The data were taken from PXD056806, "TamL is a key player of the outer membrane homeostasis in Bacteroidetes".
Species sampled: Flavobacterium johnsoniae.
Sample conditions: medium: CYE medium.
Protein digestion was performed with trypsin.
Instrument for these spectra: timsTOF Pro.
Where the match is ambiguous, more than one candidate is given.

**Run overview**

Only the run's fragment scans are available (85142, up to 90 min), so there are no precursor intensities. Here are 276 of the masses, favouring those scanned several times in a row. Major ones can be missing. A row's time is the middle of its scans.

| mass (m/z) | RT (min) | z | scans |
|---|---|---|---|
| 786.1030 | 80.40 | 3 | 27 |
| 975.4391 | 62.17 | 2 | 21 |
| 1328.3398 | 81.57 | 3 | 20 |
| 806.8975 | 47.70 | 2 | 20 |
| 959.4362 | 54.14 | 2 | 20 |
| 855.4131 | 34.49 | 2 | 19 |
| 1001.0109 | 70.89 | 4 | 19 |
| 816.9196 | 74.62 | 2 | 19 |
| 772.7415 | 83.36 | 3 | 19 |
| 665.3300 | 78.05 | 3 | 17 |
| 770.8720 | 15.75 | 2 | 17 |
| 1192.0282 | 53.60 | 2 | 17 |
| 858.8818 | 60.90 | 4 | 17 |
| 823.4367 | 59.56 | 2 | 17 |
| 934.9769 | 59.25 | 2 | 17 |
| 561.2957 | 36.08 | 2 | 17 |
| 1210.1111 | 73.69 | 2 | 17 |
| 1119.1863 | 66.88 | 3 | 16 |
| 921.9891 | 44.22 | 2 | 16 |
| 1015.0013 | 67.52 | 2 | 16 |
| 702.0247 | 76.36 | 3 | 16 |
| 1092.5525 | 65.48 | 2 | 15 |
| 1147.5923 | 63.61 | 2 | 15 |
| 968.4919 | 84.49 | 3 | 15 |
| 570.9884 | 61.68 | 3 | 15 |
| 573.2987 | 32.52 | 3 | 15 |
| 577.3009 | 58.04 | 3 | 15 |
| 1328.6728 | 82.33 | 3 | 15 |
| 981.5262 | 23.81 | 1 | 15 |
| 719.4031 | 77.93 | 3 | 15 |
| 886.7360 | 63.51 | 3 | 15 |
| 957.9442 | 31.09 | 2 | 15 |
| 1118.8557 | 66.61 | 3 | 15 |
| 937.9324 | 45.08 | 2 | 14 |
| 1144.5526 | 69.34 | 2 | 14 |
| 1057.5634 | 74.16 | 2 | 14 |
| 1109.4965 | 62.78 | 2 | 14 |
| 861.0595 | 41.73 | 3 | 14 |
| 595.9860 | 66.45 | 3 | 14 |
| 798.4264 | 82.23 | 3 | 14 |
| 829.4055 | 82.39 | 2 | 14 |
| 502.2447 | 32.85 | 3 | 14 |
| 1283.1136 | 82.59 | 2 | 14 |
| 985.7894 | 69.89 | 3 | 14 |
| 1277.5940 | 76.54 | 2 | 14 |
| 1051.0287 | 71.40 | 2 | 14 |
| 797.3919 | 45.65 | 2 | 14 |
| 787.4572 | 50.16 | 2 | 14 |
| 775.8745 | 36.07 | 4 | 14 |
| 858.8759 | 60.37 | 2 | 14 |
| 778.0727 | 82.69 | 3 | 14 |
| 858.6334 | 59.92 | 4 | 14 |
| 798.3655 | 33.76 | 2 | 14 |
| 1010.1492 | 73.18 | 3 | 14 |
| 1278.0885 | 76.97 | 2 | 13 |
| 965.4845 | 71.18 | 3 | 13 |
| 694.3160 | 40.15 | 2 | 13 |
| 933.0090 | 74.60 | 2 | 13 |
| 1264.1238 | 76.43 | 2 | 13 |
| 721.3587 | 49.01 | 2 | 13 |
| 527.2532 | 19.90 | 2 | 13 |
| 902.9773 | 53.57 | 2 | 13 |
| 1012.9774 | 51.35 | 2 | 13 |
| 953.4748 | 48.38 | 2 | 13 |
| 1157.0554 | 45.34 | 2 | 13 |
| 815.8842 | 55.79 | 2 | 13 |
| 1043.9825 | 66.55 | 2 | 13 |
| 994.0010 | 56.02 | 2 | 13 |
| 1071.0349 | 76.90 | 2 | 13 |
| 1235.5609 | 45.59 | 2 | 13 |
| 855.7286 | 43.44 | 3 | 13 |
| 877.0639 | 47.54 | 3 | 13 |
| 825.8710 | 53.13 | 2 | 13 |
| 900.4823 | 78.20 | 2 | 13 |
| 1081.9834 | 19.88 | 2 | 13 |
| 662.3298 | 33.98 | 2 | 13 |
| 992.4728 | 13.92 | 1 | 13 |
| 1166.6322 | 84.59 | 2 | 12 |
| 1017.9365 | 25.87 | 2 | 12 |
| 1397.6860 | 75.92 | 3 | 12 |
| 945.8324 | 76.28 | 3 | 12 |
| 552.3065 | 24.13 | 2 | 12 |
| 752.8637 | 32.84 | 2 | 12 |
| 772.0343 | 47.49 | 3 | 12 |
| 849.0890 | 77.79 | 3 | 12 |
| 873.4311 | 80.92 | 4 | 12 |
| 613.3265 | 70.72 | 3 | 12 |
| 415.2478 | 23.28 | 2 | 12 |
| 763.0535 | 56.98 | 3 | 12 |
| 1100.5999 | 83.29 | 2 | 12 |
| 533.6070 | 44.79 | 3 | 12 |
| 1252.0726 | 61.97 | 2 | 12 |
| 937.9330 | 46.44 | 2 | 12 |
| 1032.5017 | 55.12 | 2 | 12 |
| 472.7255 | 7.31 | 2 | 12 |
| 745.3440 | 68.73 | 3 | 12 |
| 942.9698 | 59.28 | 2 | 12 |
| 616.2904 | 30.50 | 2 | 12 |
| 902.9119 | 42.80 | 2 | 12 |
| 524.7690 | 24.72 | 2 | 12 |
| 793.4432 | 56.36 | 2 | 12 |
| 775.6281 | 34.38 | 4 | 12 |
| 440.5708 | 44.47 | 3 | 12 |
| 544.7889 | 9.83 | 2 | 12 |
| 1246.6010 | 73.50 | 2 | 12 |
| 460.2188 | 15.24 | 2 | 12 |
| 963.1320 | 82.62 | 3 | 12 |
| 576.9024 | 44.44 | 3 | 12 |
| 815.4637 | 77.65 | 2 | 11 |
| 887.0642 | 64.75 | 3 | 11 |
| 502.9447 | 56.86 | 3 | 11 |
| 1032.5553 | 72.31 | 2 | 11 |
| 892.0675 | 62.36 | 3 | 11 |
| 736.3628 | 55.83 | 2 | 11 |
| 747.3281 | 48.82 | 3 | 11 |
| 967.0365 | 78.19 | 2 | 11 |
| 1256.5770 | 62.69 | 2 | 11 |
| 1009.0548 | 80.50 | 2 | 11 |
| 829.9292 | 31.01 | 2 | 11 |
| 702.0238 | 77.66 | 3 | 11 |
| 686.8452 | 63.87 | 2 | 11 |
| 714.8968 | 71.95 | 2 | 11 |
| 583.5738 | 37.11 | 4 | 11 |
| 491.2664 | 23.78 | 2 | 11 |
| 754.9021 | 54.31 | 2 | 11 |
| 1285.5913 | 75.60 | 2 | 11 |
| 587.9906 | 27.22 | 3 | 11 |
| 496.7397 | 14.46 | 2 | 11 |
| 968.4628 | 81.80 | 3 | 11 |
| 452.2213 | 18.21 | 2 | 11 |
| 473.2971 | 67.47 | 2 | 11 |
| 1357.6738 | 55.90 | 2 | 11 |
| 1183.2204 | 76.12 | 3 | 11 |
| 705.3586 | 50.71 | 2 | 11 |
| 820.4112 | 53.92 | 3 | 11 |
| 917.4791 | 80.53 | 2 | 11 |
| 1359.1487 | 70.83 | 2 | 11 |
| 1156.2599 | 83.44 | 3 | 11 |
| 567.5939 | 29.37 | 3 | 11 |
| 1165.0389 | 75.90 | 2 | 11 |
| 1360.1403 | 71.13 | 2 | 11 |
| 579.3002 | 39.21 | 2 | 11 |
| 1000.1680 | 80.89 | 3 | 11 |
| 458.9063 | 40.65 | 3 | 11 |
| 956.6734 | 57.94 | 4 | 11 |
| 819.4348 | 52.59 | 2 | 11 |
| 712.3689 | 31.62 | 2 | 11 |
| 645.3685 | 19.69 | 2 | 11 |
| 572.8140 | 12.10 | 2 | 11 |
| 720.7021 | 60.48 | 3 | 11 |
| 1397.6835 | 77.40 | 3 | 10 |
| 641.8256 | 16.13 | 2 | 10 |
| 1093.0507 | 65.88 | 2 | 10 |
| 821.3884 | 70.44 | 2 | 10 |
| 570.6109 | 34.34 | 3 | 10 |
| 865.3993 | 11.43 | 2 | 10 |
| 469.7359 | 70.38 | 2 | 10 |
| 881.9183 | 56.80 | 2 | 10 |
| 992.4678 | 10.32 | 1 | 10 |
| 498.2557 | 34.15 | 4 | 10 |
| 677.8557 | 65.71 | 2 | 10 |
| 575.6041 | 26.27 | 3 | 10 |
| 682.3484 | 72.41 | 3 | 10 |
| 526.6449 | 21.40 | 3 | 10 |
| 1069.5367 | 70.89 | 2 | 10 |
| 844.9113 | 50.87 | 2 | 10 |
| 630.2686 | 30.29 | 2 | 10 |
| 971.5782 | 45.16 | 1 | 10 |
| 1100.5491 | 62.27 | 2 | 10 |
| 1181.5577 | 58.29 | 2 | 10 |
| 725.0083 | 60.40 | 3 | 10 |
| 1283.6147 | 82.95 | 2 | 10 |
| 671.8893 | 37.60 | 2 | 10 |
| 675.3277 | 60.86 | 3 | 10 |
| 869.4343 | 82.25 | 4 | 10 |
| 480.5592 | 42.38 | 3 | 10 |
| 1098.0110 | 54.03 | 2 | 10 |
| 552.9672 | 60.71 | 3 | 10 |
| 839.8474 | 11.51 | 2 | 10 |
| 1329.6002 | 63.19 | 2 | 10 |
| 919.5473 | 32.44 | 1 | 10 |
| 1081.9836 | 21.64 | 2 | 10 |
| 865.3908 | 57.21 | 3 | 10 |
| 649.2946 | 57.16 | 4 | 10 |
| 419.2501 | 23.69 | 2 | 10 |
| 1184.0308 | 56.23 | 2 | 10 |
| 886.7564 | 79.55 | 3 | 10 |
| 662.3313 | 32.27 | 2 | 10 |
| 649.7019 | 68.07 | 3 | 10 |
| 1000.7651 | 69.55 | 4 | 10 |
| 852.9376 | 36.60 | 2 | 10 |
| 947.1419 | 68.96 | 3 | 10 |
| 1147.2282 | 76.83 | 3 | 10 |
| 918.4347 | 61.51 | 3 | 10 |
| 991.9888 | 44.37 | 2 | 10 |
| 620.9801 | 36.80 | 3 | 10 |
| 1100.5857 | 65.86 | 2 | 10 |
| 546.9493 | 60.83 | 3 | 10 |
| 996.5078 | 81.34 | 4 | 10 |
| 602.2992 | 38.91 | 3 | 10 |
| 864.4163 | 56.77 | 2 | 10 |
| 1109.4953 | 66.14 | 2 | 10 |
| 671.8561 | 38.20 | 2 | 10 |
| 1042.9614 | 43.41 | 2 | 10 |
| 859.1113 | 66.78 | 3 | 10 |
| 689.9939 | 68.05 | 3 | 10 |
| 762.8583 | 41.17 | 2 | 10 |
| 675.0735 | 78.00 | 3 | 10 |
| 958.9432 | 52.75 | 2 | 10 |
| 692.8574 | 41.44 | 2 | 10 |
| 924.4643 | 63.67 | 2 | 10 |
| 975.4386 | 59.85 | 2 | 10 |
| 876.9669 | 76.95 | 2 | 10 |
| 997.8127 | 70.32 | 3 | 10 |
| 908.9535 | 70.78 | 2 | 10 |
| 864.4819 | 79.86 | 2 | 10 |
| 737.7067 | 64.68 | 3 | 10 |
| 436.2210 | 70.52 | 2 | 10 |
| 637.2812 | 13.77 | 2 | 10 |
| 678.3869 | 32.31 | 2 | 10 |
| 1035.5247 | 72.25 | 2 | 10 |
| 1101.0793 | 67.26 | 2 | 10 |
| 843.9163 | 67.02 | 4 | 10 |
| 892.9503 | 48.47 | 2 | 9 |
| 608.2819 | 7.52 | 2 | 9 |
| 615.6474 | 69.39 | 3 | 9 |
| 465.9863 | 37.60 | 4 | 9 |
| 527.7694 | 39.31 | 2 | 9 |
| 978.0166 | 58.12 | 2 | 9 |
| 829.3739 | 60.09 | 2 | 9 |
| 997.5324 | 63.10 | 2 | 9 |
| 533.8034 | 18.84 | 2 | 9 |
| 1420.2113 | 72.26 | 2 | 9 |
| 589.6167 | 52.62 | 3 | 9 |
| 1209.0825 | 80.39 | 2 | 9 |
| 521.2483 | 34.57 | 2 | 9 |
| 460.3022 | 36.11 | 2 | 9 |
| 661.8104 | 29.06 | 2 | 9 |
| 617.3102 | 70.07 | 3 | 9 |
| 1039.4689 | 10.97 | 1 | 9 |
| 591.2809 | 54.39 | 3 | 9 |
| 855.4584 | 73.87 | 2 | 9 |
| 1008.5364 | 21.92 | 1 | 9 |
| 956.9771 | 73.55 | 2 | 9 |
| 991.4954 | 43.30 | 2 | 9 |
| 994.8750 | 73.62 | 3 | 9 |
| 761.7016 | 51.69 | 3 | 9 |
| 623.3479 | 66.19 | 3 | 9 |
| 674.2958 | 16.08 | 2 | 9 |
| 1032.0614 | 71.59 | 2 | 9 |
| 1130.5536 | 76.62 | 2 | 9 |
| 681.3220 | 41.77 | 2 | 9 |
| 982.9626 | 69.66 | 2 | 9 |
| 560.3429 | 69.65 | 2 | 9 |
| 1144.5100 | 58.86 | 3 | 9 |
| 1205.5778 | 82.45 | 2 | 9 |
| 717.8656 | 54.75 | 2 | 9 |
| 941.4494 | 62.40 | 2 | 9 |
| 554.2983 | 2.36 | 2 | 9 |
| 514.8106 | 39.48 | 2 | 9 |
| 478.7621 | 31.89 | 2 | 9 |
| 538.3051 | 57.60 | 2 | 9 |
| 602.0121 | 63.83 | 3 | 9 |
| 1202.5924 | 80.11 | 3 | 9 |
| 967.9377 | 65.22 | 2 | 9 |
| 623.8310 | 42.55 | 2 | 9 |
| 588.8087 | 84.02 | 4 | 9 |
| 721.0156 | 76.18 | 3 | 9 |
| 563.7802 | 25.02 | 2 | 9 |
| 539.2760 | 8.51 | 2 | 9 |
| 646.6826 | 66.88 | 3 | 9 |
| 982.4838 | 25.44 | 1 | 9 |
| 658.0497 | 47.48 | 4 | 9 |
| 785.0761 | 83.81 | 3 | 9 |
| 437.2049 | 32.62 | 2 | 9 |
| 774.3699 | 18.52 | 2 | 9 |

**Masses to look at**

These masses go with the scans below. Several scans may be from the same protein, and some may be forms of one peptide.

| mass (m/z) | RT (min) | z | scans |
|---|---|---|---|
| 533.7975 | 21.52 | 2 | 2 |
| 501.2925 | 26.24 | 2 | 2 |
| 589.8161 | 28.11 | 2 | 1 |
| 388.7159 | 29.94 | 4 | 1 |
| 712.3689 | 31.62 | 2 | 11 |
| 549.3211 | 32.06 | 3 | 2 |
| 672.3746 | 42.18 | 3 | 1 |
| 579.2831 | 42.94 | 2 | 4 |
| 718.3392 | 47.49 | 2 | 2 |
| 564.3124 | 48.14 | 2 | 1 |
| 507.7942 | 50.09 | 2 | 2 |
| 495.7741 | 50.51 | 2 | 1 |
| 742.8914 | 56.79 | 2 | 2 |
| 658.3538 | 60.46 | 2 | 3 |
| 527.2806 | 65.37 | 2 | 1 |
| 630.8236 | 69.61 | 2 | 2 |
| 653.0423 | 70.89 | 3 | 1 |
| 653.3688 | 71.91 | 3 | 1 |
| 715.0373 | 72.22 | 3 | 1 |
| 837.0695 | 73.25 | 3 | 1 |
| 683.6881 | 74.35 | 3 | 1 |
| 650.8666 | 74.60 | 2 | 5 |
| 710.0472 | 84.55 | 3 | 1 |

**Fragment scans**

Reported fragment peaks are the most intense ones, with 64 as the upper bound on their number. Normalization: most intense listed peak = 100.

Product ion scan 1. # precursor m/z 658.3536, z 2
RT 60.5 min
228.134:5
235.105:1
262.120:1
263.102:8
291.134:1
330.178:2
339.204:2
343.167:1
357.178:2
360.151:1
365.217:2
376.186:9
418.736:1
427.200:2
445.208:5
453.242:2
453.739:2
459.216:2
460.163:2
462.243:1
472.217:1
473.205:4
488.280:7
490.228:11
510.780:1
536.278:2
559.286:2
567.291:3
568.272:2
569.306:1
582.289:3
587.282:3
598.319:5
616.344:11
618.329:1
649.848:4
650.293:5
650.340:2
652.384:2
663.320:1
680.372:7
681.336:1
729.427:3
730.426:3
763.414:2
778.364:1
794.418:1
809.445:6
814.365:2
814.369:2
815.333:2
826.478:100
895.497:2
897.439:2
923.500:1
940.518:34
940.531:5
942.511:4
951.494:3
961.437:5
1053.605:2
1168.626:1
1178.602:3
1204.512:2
Candidates:
1. FDINPIQNNIK (0.99)
Source protein: Probable alpha-L-glutamate ligase (SAMN05444388_105330, A0A1M5PDZ4)
Fragment assignments:
826.478	y7
940.518	y8
616.344	y5
490.228	b4
376.186	b3
263.102	b2
680.372	int(PIQNNI)
488.280	y4
809.445	y7-17
228.134	int(IN)
473.205	b4-17
587.282	b5
567.291	int(PIQNN)
729.427	y6
1053.605	y9
559.286	a5
365.217	y6^2
339.204	int(PIQ)
453.242	int(NPIQ)
472.217	b4-18
923.500	y8-17
1168.626	y10
235.105	a2
Looks chimeric with: IDQFYDM(+15.99)IEK [z=2] - b3 357.178, y4 536.278, y6 814.365, y7 961.437, y9 1204.512

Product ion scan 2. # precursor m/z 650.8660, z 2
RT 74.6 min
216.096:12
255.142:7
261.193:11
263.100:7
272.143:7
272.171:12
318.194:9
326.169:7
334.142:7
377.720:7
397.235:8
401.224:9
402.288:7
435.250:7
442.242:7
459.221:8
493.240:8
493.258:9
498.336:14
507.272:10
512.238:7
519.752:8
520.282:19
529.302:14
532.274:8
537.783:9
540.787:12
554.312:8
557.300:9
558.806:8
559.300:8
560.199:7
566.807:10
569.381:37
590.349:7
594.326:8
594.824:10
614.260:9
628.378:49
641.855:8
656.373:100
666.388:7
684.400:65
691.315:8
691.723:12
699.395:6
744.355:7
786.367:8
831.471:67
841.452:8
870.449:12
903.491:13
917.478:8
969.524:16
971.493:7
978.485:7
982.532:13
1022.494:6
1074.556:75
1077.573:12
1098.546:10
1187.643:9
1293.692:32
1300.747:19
Candidates:
1. ILNEFDAIIPR (0.99)
Source protein: Probable alpha-L-glutamate ligase (SAMN05444388_105330, A0A1M5PDZ4)
Fragment assignments:
1074.556	y9
831.471	y7
684.400	y6
569.381	y5
498.336	y4
272.171	y2
594.824	y10^2 iso1
1187.643	y10
537.783	y9^2
641.855	p-18^2
786.367	b7-17
594.326	y10^2
255.142	y2-17
666.388	y6-18
334.142	int(FDA)

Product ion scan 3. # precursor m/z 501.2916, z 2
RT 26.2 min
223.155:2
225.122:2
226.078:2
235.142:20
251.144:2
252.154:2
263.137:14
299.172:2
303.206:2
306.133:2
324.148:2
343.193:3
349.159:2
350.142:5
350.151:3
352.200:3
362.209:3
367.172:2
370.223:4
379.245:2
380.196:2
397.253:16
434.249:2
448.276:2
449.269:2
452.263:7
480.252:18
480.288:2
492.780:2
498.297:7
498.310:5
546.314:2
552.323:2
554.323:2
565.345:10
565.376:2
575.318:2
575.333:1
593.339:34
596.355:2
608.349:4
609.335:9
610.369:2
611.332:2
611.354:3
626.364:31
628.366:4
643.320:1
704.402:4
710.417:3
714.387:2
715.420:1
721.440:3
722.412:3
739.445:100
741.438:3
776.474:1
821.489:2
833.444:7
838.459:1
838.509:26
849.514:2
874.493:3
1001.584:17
Candidates:
1. YVIQTHLK (0.99)
Source protein: Probable alpha-L-glutamate ligase (SAMN05444388_105330, A0A1M5PDZ4)
Fragment assignments:
739.445	y6
626.364	y5
838.509	y7
235.142	a2
480.252	int(IQTH)
397.253	y3
263.137	b2
609.335	y5-17
498.297	y4
608.349	y5-18
370.223	y6^2
721.440	y6-18
343.193	int(IQT)
722.412	y6-17
379.245	y3-18
480.288	y4-18
492.780	p-17^2
349.159	int(QTH-18)
821.489	y7-17
367.172	int(QTH)
838.459	b7-17

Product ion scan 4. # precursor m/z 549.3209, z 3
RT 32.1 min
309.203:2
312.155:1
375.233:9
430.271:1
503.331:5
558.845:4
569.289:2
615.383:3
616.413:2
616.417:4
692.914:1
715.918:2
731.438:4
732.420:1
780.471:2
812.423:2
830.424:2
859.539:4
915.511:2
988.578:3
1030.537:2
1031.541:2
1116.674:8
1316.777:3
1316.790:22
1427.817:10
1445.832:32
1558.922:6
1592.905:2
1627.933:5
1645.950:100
Candidates:
1. SLKITQETLESRIK (0.60)
2. something unlisted (0.40)
Source protein: RND efflux system, outer membrane lipoprotein, NodT family (Fjoh_4130, A5FCD2), if the peptide is right
Fragment assignments:
1645.950	p
1445.832	y12
1427.817	y12-18
1558.922	y13
503.331	y4

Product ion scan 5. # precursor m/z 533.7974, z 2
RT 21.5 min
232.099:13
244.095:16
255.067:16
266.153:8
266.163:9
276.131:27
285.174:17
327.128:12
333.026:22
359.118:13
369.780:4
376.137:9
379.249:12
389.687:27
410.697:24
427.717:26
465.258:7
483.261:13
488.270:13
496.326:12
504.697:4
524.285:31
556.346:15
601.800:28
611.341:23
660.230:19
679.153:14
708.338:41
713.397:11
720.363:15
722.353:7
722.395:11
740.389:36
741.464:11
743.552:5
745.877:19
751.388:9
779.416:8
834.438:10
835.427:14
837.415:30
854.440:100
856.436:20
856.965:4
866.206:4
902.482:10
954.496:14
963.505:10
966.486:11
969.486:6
Candidates:
1. LVNEDVIHK (0.99)
Source protein: Fur family transcriptional regulator, ferric uptake regulator (SAMN05444388_108109, A0A1M6PK40)
Fragment assignments:
854.440	y7
740.389	y6
837.415	y7-17
427.717	y7^2
611.341	y5
359.118	int(NED)
496.326	y4
722.395	y6-18
902.482	b8-18

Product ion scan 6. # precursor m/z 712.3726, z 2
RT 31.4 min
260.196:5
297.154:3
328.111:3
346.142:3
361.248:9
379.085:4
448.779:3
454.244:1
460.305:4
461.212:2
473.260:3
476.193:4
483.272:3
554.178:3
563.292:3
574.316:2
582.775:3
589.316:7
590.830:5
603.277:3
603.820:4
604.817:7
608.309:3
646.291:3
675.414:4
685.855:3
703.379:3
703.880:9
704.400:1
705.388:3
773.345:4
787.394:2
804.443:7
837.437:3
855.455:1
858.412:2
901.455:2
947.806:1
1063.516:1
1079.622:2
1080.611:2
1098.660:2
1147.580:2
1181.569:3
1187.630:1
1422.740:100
Candidates:
1. QDTFKETNVTLK (0.99)
Source protein: Peptidase family S33 (Fjoh_1717, A5FJ69)
Fragment assignments:
361.248	y3
804.443	y7
260.196	y2
590.830	y10^2
675.414	y6
460.305	y4
603.277	b5-17
703.379	p-18^2
582.775	b10^2
328.111	b3-17
1079.622	y9
1063.516	b9

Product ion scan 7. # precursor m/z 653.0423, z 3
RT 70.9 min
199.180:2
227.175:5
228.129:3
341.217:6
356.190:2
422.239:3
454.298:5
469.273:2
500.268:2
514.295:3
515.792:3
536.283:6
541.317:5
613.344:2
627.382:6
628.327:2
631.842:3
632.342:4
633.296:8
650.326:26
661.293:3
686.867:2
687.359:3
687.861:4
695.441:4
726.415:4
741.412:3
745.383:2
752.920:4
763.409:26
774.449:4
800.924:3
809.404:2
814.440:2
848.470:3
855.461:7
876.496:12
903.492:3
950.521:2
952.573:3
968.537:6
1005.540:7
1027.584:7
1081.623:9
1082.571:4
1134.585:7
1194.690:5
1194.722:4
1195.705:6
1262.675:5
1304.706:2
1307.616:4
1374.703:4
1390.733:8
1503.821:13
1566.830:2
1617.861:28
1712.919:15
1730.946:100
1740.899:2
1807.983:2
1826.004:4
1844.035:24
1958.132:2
Candidates:
1. IILNLQKEELLNNFQK (0.99)
Source protein: Outer membrane protein TolC (SAMN05444388_104238, A0A1M5MND3)
Fragment assignments:
1730.946	y14
1617.861	y13
650.326	y5
763.409	y6
1844.035	y15
1712.919	y14-18
1503.821	y12
876.496	y7
1081.623	b9
1390.733	y11
633.296	y5-17
1134.585	y9
1005.540	y8
536.283	y4
341.217	int(ILN)
541.317	b9^2
227.175	b2
1262.675	y10
454.298	b4
1194.722	b10
687.861	y11-17^2 iso1
632.342	y10^2 iso1
695.441	b6
1826.004	y15-18
422.239	y3
631.842	y10^2
800.924	y13-17^2
687.359	y11-17^2
952.573	b8
199.180	a2
686.867	y11-18^2

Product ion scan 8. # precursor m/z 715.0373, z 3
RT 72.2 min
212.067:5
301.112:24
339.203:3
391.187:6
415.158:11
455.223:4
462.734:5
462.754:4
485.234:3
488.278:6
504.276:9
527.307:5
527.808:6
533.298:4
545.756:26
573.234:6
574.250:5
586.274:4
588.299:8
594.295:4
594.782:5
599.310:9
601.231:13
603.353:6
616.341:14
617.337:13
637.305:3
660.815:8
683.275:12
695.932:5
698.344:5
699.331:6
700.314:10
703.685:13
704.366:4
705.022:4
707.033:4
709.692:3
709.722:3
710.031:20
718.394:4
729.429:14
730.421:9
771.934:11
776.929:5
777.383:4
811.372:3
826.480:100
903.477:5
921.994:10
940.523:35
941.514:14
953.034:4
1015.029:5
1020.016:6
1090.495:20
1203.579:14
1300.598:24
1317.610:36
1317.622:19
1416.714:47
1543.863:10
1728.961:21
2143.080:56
Against scan 1, the neutral mass is about 827.40 Da heavier. Shared peaks include that scan's y4, y5, y6, y7 and y8. Moved by the same mass: scan 1's b2 to 1090.495 (b9 here), b3 to 1203.579 (b10 here), b4 to 1317.622 (b11 here).
Candidates:
1. NDANWVKFDINPIQNNIK (0.99)
Source protein: Probable alpha-L-glutamate ligase (SAMN05444388_105330, A0A1M5PDZ4)
Fragment assignments:
826.480	y7
940.523	y8
545.756	b9^2
1300.598	b11-17
301.112	b3
1728.961	y14
1090.495	b9
1317.622	b11
729.429	y6
616.341	y5
1203.579	b10
601.231	b5
683.275	b6-17
415.158	b4
771.934	y13^2
700.314	b6
921.994	y15^2
599.310	y5-17
488.278	y4
527.808	y9^2 iso1
699.331	b12-17^2
212.067	b2-18
527.307	y9^2
1015.029	y17^2
339.203	int(PIQ)
811.372	b7-17

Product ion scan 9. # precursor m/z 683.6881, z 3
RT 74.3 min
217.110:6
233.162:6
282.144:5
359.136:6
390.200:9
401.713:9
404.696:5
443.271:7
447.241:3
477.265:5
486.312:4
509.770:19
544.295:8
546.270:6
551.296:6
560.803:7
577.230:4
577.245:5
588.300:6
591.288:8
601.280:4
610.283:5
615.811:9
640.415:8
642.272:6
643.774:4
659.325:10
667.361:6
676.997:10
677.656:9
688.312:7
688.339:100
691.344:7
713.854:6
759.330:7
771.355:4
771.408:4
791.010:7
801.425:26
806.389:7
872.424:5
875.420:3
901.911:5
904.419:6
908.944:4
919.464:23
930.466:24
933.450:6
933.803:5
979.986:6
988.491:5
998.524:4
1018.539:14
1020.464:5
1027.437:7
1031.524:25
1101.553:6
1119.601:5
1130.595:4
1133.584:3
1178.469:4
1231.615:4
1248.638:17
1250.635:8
Candidates:
1. TKPC(+57.02)TAFIVTEIPDFGPR (0.90)
Source protein: Pseudouridine synthase (Fjoh_0077, A5FNU7)
Fragment assignments:
688.339	y6
801.425	y7
1031.524	y9
930.466	y8
919.464	b8
509.770	b9^2
1248.638	b11
1018.539	b9
659.325	b6
615.811	b11-18^2
591.288	y5
806.389	b7
551.296	b10-18^2
359.136	int(PC(+57.02)T)
577.245	int(PC(+57.02)TAF)
1119.601	b10
1231.615	b11-17
1130.595	y10

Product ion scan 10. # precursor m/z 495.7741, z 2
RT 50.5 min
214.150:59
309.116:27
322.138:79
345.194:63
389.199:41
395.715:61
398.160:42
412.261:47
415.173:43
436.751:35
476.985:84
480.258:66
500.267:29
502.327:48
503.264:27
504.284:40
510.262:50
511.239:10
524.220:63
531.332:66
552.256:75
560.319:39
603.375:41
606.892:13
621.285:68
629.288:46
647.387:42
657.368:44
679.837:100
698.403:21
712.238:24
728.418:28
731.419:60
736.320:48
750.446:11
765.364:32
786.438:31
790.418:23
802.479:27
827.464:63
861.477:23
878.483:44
Candidates:
1. YVAPWQVK (0.90)
Source protein: GlcNAc-PI de-N-acetylase (SAMN05444388_11021, A0A1M5SIW9)
Fragment assignments:
827.464	y7
657.368	y5
560.319	y4
728.418	y6

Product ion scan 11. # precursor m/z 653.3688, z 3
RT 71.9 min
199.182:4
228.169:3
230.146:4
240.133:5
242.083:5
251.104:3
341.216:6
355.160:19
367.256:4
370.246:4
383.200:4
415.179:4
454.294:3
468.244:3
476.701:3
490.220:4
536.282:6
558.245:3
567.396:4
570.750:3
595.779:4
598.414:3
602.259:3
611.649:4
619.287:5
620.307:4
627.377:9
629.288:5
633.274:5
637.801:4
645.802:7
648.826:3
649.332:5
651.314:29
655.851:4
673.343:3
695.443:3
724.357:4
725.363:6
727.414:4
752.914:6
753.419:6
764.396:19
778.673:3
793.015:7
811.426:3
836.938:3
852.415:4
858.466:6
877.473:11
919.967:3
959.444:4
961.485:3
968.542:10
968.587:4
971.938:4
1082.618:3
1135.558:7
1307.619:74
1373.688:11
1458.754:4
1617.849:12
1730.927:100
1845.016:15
Compared with scan 7, this peptide measures about 0.98 Da heavier. The peaks in common include scan 7's b4, b6 and y4. Moved by the same mass: scan 7's y5 to 651.314, y6 to 764.396, y7 to 877.473, y9 to 1135.558, y15 to 1845.016.
Candidates:
1. IILNLQKEELLN(+0.98)NFQK (0.95)
Source protein: Outer membrane protein TolC (SAMN05444388_104238, A0A1M5MND3)
Fragment assignments:
651.314	y5
764.396	y6
1845.016	y15
877.473	y7
1373.688	y11-18
1135.558	y9
753.419	y12^2 iso1
536.282	y4
341.216	int(ILN)
752.914	y12^2
199.182	a2
370.246	int(LQK)
567.396	b5
454.294	b4
695.443	b6

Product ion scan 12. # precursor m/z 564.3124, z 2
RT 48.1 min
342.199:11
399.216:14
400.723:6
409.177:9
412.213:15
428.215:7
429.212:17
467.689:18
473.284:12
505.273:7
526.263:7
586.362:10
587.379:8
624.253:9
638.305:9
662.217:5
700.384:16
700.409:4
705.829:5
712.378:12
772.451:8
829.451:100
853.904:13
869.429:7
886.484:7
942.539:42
Candidates:
1. NAIENIVQAR (0.99)
Source protein: RND efflux system, outer membrane lipoprotein, NodT family (Fjoh_4130, A5FCD2)
Fragment assignments:
829.451	y7
942.539	y8
473.284	y4
342.199	y6-17^2
586.362	y5
638.305	b6-17
428.215	b4
700.409	y6

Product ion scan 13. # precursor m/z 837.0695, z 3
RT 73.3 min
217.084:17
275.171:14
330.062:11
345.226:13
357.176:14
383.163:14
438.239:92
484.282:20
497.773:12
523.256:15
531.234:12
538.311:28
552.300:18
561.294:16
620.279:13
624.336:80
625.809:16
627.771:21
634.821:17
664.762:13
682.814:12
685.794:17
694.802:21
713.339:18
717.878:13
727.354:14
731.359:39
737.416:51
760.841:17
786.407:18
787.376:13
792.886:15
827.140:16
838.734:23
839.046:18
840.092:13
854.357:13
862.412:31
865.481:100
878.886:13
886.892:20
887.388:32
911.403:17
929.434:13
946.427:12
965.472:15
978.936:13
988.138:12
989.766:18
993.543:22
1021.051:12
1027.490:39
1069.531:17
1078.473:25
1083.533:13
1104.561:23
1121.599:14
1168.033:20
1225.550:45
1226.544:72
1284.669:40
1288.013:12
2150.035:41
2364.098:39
Candidates:
1. DSKAESLMTDFYQQQISVYQK (0.99)
Source protein: Outer membrane protein TolC (SAMN05444388_104238, A0A1M5MND3)
Fragment assignments:
865.481	y7
438.239	y3
624.336	y5
737.416	y6
1225.550	b11
1284.669	y10
1027.490	b18-18^2
731.359	b7
887.388	b15^2 iso1
862.412	b8
1078.473	b10
1104.561	y9-17
993.543	y8
694.802	b12^2
886.892	b15^2
552.300	y9-18^2
713.339	b7-18
685.794	b12-18^2
217.084	int(ES)
561.294	y9^2
357.176	b7-18^2
275.171	y2
1121.599	y9
946.427	b9-17
531.234	b5

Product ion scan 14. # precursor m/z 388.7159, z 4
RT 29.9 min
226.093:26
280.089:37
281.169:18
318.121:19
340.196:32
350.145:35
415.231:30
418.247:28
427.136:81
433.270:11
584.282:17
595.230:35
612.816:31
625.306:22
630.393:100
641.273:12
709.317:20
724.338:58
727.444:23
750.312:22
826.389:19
Candidates:
1. TIIHC(+57.02)EAPLVDKR (0.90)
Source protein: Probable alpha-L-glutamate ligase (SAMN05444388_105330, A0A1M5PDZ4)
Fragment assignments:
630.393	y5
427.136	int(HC(+57.02)E)
612.816	y10^2
418.247	y3
727.444	y6
625.306	b5

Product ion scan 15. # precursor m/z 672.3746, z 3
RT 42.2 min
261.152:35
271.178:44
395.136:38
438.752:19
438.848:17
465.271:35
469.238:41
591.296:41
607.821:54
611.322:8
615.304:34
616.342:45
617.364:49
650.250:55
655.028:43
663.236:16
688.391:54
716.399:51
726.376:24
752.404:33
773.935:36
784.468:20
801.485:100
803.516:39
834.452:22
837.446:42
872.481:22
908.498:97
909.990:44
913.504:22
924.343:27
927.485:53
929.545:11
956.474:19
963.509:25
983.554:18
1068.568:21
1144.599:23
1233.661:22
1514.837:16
Candidates:
1. AKAAEISISQSQLALDKNK (0.99)
Source protein: Outer membrane protein TolC (SAMN05444388_104238, A0A1M5MND3)
Fragment assignments:
801.485	y7
908.498	y17^2
607.821	b12^2
688.391	y6
716.399	y13^2
617.364	y5
616.342	y11^2
271.178	b3
837.446	y15^2
261.152	y2
465.271	y8^2
1068.568	b11-18
784.468	b8
929.545	y8

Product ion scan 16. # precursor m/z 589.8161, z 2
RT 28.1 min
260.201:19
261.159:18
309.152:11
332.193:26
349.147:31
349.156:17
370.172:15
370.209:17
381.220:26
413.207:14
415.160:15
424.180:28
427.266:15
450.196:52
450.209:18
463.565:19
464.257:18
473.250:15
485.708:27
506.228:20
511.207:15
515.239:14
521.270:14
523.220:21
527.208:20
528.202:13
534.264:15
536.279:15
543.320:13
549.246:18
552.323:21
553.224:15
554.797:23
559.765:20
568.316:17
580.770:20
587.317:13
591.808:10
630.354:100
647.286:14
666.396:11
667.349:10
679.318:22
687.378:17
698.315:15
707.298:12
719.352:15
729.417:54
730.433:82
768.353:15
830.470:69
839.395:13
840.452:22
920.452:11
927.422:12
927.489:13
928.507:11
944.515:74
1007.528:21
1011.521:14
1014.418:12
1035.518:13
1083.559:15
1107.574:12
Candidates:
1. AYNTVNALANK (0.99)
Source protein: GlcNAc-PI de-N-acetylase (SAMN05444388_11021, A0A1M5SIW9)
Fragment assignments:
630.354	y6
944.515	y9
830.470	y8
729.417	y7
450.196	b4
349.147	b3
332.193	y3
261.159	y2
370.209	int(NALA)
427.266	y4-18
927.489	y9-17
1107.574	y10

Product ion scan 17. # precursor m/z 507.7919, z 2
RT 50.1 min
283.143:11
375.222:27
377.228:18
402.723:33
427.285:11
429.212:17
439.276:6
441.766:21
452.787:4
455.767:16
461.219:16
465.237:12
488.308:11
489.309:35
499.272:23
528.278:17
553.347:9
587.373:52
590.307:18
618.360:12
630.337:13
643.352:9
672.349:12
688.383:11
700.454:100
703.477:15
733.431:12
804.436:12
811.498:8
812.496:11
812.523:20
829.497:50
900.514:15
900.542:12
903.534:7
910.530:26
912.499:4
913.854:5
Candidates:
1. NAELVIIDK (0.90)
Source protein: Peptidase family S33 (Fjoh_1717, A5FJ69)
Fragment assignments:
700.454	y6
587.373	y5
829.497	y7
375.222	y3
499.272	p-17^2
441.766	y8-18^2
900.542	y8
488.308	y4
811.498	y7-18

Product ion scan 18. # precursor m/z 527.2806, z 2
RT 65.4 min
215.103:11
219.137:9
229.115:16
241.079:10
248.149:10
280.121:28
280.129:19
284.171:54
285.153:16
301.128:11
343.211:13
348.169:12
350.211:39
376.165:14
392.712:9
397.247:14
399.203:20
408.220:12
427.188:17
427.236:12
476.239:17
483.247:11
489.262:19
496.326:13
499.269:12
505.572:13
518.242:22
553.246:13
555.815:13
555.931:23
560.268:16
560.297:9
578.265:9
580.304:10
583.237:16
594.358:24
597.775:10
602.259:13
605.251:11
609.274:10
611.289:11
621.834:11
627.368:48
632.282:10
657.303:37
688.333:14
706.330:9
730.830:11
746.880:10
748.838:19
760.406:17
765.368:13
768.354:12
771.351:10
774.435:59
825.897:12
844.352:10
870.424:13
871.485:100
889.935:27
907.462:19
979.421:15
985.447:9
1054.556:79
Candidates:
1. (-17.03)-QAPFMVLHK (0.99)
Source protein: N-acetylmuramoyl-L-alanine amidase (SAMN05444388_10255, A0A1M6XRN2)
Fragment assignments:
871.485	y7
774.435	y6
284.171	y2
627.368	y5
657.303	b6
907.462	b8
280.129	b3
496.326	y4

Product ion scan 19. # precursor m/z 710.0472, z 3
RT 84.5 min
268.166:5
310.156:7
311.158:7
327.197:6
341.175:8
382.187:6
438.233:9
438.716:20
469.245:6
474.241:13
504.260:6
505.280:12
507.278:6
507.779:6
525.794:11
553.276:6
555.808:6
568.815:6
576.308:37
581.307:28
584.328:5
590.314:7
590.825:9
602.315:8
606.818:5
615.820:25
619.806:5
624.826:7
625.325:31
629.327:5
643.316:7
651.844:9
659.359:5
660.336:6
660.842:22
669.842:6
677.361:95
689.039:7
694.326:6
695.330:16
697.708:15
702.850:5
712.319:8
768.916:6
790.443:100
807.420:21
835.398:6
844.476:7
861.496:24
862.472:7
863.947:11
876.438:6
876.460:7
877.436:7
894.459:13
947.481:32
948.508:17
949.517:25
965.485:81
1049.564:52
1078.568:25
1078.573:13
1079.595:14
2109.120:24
Candidates: no confident match
Part of the spectrum fits: TAHPMGVLSALTSALTAFNPK [z=3] - y4 505.280, y6 677.361, y7 790.443, b8 807.420, b10 965.485, y10 1049.564, b11 1078.573

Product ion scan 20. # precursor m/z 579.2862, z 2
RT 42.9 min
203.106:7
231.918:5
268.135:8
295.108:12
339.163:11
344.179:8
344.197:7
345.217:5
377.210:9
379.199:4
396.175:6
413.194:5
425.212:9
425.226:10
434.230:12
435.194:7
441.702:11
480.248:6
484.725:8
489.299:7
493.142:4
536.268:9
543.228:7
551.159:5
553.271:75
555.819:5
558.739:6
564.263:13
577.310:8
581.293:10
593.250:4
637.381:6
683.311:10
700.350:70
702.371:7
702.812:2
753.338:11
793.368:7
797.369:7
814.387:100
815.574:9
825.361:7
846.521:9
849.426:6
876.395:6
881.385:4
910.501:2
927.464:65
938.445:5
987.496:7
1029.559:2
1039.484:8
Candidates:
1. TELNFQSYR (0.99)
Source protein: DUF4266 domain-containing protein (SAMN05444388_1259, A0A1M5W903)
Fragment assignments:
814.387	y6
553.271	y4
927.464	y7
683.311	y5-17
425.212	y3
1039.484	y8-17
268.135	y4-18^2
344.179	b3

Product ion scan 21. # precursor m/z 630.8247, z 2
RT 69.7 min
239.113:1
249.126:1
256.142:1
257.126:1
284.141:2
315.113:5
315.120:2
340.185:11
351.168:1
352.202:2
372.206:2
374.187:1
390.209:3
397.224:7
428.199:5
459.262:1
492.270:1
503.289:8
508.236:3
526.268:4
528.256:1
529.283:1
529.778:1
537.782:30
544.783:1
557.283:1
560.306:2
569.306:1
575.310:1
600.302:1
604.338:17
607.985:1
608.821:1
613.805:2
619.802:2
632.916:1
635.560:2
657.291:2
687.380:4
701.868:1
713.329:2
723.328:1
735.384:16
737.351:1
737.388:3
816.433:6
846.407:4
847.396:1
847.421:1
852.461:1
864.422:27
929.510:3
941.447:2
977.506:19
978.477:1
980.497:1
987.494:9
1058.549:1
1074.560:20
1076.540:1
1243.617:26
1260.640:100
Candidates:
1. WPIEMTLTNR (0.99)
Source protein: Probable alpha-L-glutamate ligase (SAMN05444388_105330, A0A1M5PDZ4)
Fragment assignments:
1260.640	p
537.782	y9^2
864.422	y7
1074.560	y9
977.506	y8
604.338	y5
735.384	y6
340.185	int(PIE)
503.289	y4
397.224	b3
526.268	b4
846.407	y7-18
390.209	y3
372.206	y3-18
284.141	b2
847.396	y7-17
256.142	a2

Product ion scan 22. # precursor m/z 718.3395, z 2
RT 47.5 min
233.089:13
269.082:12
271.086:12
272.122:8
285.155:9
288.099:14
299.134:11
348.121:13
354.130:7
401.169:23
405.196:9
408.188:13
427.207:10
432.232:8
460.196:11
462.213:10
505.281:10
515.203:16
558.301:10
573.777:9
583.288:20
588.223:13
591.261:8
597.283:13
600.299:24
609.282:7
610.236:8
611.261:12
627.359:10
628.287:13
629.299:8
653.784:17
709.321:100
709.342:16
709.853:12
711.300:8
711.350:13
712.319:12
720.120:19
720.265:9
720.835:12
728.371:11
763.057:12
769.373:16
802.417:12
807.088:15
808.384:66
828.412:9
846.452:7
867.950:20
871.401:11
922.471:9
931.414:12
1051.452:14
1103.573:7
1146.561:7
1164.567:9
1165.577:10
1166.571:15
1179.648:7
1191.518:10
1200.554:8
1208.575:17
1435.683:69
Candidates:
1. DLDGNLVTNESMK (0.90)
Source protein: Redoxin domain protein (Fjoh_4551, A5FB72)
Fragment assignments:
709.321	y6
808.384	y7
600.299	a6
401.169	b4
709.342	p-18^2
515.203	b5
348.121	int(ESM)
628.287	b6
611.261	b6-17
285.155	int(GNL)
828.412	b8

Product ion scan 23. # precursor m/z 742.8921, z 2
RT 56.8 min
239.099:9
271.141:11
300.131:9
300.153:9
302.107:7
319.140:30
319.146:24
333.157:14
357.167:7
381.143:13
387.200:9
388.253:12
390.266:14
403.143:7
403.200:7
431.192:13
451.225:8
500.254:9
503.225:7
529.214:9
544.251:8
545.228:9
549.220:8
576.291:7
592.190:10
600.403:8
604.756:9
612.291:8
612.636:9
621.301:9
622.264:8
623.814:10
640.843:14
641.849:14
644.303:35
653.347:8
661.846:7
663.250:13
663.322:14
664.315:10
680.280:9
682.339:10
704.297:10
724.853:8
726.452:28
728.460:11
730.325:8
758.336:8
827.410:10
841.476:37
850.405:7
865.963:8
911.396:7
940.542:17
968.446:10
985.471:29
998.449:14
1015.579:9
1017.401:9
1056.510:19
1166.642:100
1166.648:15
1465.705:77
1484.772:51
Candidates:
1. FGNPEVDPIQIQK (0.99)
Source protein: Redoxin domain protein (Fjoh_4551, A5FB72)
Fragment assignments:
1166.642	y10
1484.772	p
841.476	y7
644.303	b6
319.140	b3
726.452	y6
940.542	y8
640.843	y11^2
388.253	y3
545.228	b5

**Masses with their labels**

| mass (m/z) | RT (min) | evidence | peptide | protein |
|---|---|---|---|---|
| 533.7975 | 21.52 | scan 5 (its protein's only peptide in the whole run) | LVNEDVIHK | Fur family transcriptional regulator, ferric uptake regulator (A0A1M6PK40) (rests on one peptide) |
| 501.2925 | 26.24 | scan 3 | YVIQTHLK | Probable alpha-L-glutamate ligase (A0A1M5PDZ4) |
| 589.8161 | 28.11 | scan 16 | AYNTVNALANK | GlcNAc-PI de-N-acetylase (A0A1M5SIW9) |
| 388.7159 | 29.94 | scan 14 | TIIHC(+57.02)EAPLVDKR | Probable alpha-L-glutamate ligase (A0A1M5PDZ4) |
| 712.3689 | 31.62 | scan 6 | QDTFKETNVTLK | Peptidase family S33 (A5FJ69) |
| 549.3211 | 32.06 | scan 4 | SLKITQETLESRIK (uncertain) | RND efflux system, outer membrane lipoprotein, NodT family (A5FCD2), if the peptide is right |
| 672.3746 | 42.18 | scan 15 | AKAAEISISQSQLALDKNK | Outer membrane protein TolC (A0A1M5MND3) |
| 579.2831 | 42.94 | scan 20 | TELNFQSYR | DUF4266 domain-containing protein (A0A1M5W903) |
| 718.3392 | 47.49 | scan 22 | DLDGNLVTNESMK | Redoxin domain protein (A5FB72) |
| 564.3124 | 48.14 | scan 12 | NAIENIVQAR | RND efflux system, outer membrane lipoprotein, NodT family (A5FCD2) |
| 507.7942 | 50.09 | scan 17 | NAELVIIDK | Peptidase family S33 (A5FJ69) |
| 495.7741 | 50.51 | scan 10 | YVAPWQVK | GlcNAc-PI de-N-acetylase (A0A1M5SIW9) |
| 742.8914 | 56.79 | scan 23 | FGNPEVDPIQIQK | Redoxin domain protein (A5FB72) |
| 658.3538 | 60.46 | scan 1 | FDINPIQNNIK | Probable alpha-L-glutamate ligase (A0A1M5PDZ4) |
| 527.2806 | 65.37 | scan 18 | (-17.03)-QAPFMVLHK | N-acetylmuramoyl-L-alanine amidase (A0A1M6XRN2) |
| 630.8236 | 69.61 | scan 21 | WPIEMTLTNR | Probable alpha-L-glutamate ligase (A0A1M5PDZ4) |
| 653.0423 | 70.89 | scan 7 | IILNLQKEELLNNFQK | Outer membrane protein TolC (A0A1M5MND3) |
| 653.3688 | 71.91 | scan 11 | IILNLQKEELLN(+0.98)NFQK | Outer membrane protein TolC (A0A1M5MND3) |
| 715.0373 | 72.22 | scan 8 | NDANWVKFDINPIQNNIK | Probable alpha-L-glutamate ligase (A0A1M5PDZ4) |
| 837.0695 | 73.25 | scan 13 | DSKAESLMTDFYQQQISVYQK | Outer membrane protein TolC (A0A1M5MND3) |
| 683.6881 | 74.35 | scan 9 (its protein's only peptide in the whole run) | TKPC(+57.02)TAFIVTEIPDFGPR | Pseudouridine synthase (A5FNU7) (rests on one peptide) |
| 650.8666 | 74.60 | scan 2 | ILNEFDAIIPR | Probable alpha-L-glutamate ligase (A0A1M5PDZ4) |
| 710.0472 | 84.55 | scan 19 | unlabelled | - |

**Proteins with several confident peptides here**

- Scans 1, 2, 3, 8, 14 and 21: 6 peptides of Probable alpha-L-glutamate ligase (SAMN05444388_105330, A0A1M5PDZ4). These scans cover residues 48-78, 91-98, 104-113 and 217-227 of its 455 residues.
- Scans 6 and 17: 2 peptides of Peptidase family S33 (Fjoh_1717, A5FJ69). These scans cover residues 23-34 and 267-275 of its 315 residues.
- Scans 7, 11, 13 and 15: 3 peptides of Outer membrane protein TolC (SAMN05444388_104238, A0A1M5MND3). These scans cover residues 237-257 and 305-339 of its 412 residues.
- Scans 10 and 16: 2 peptides of GlcNAc-PI de-N-acetylase (SAMN05444388_11021, A0A1M5SIW9). These scans cover residues 197-204 and 676-686 of its 843 residues.
- Scans 22 and 23: 2 peptides of Redoxin domain protein (Fjoh_4551, A5FB72). These scans cover residues 23-35 and 133-145 of its 256 residues.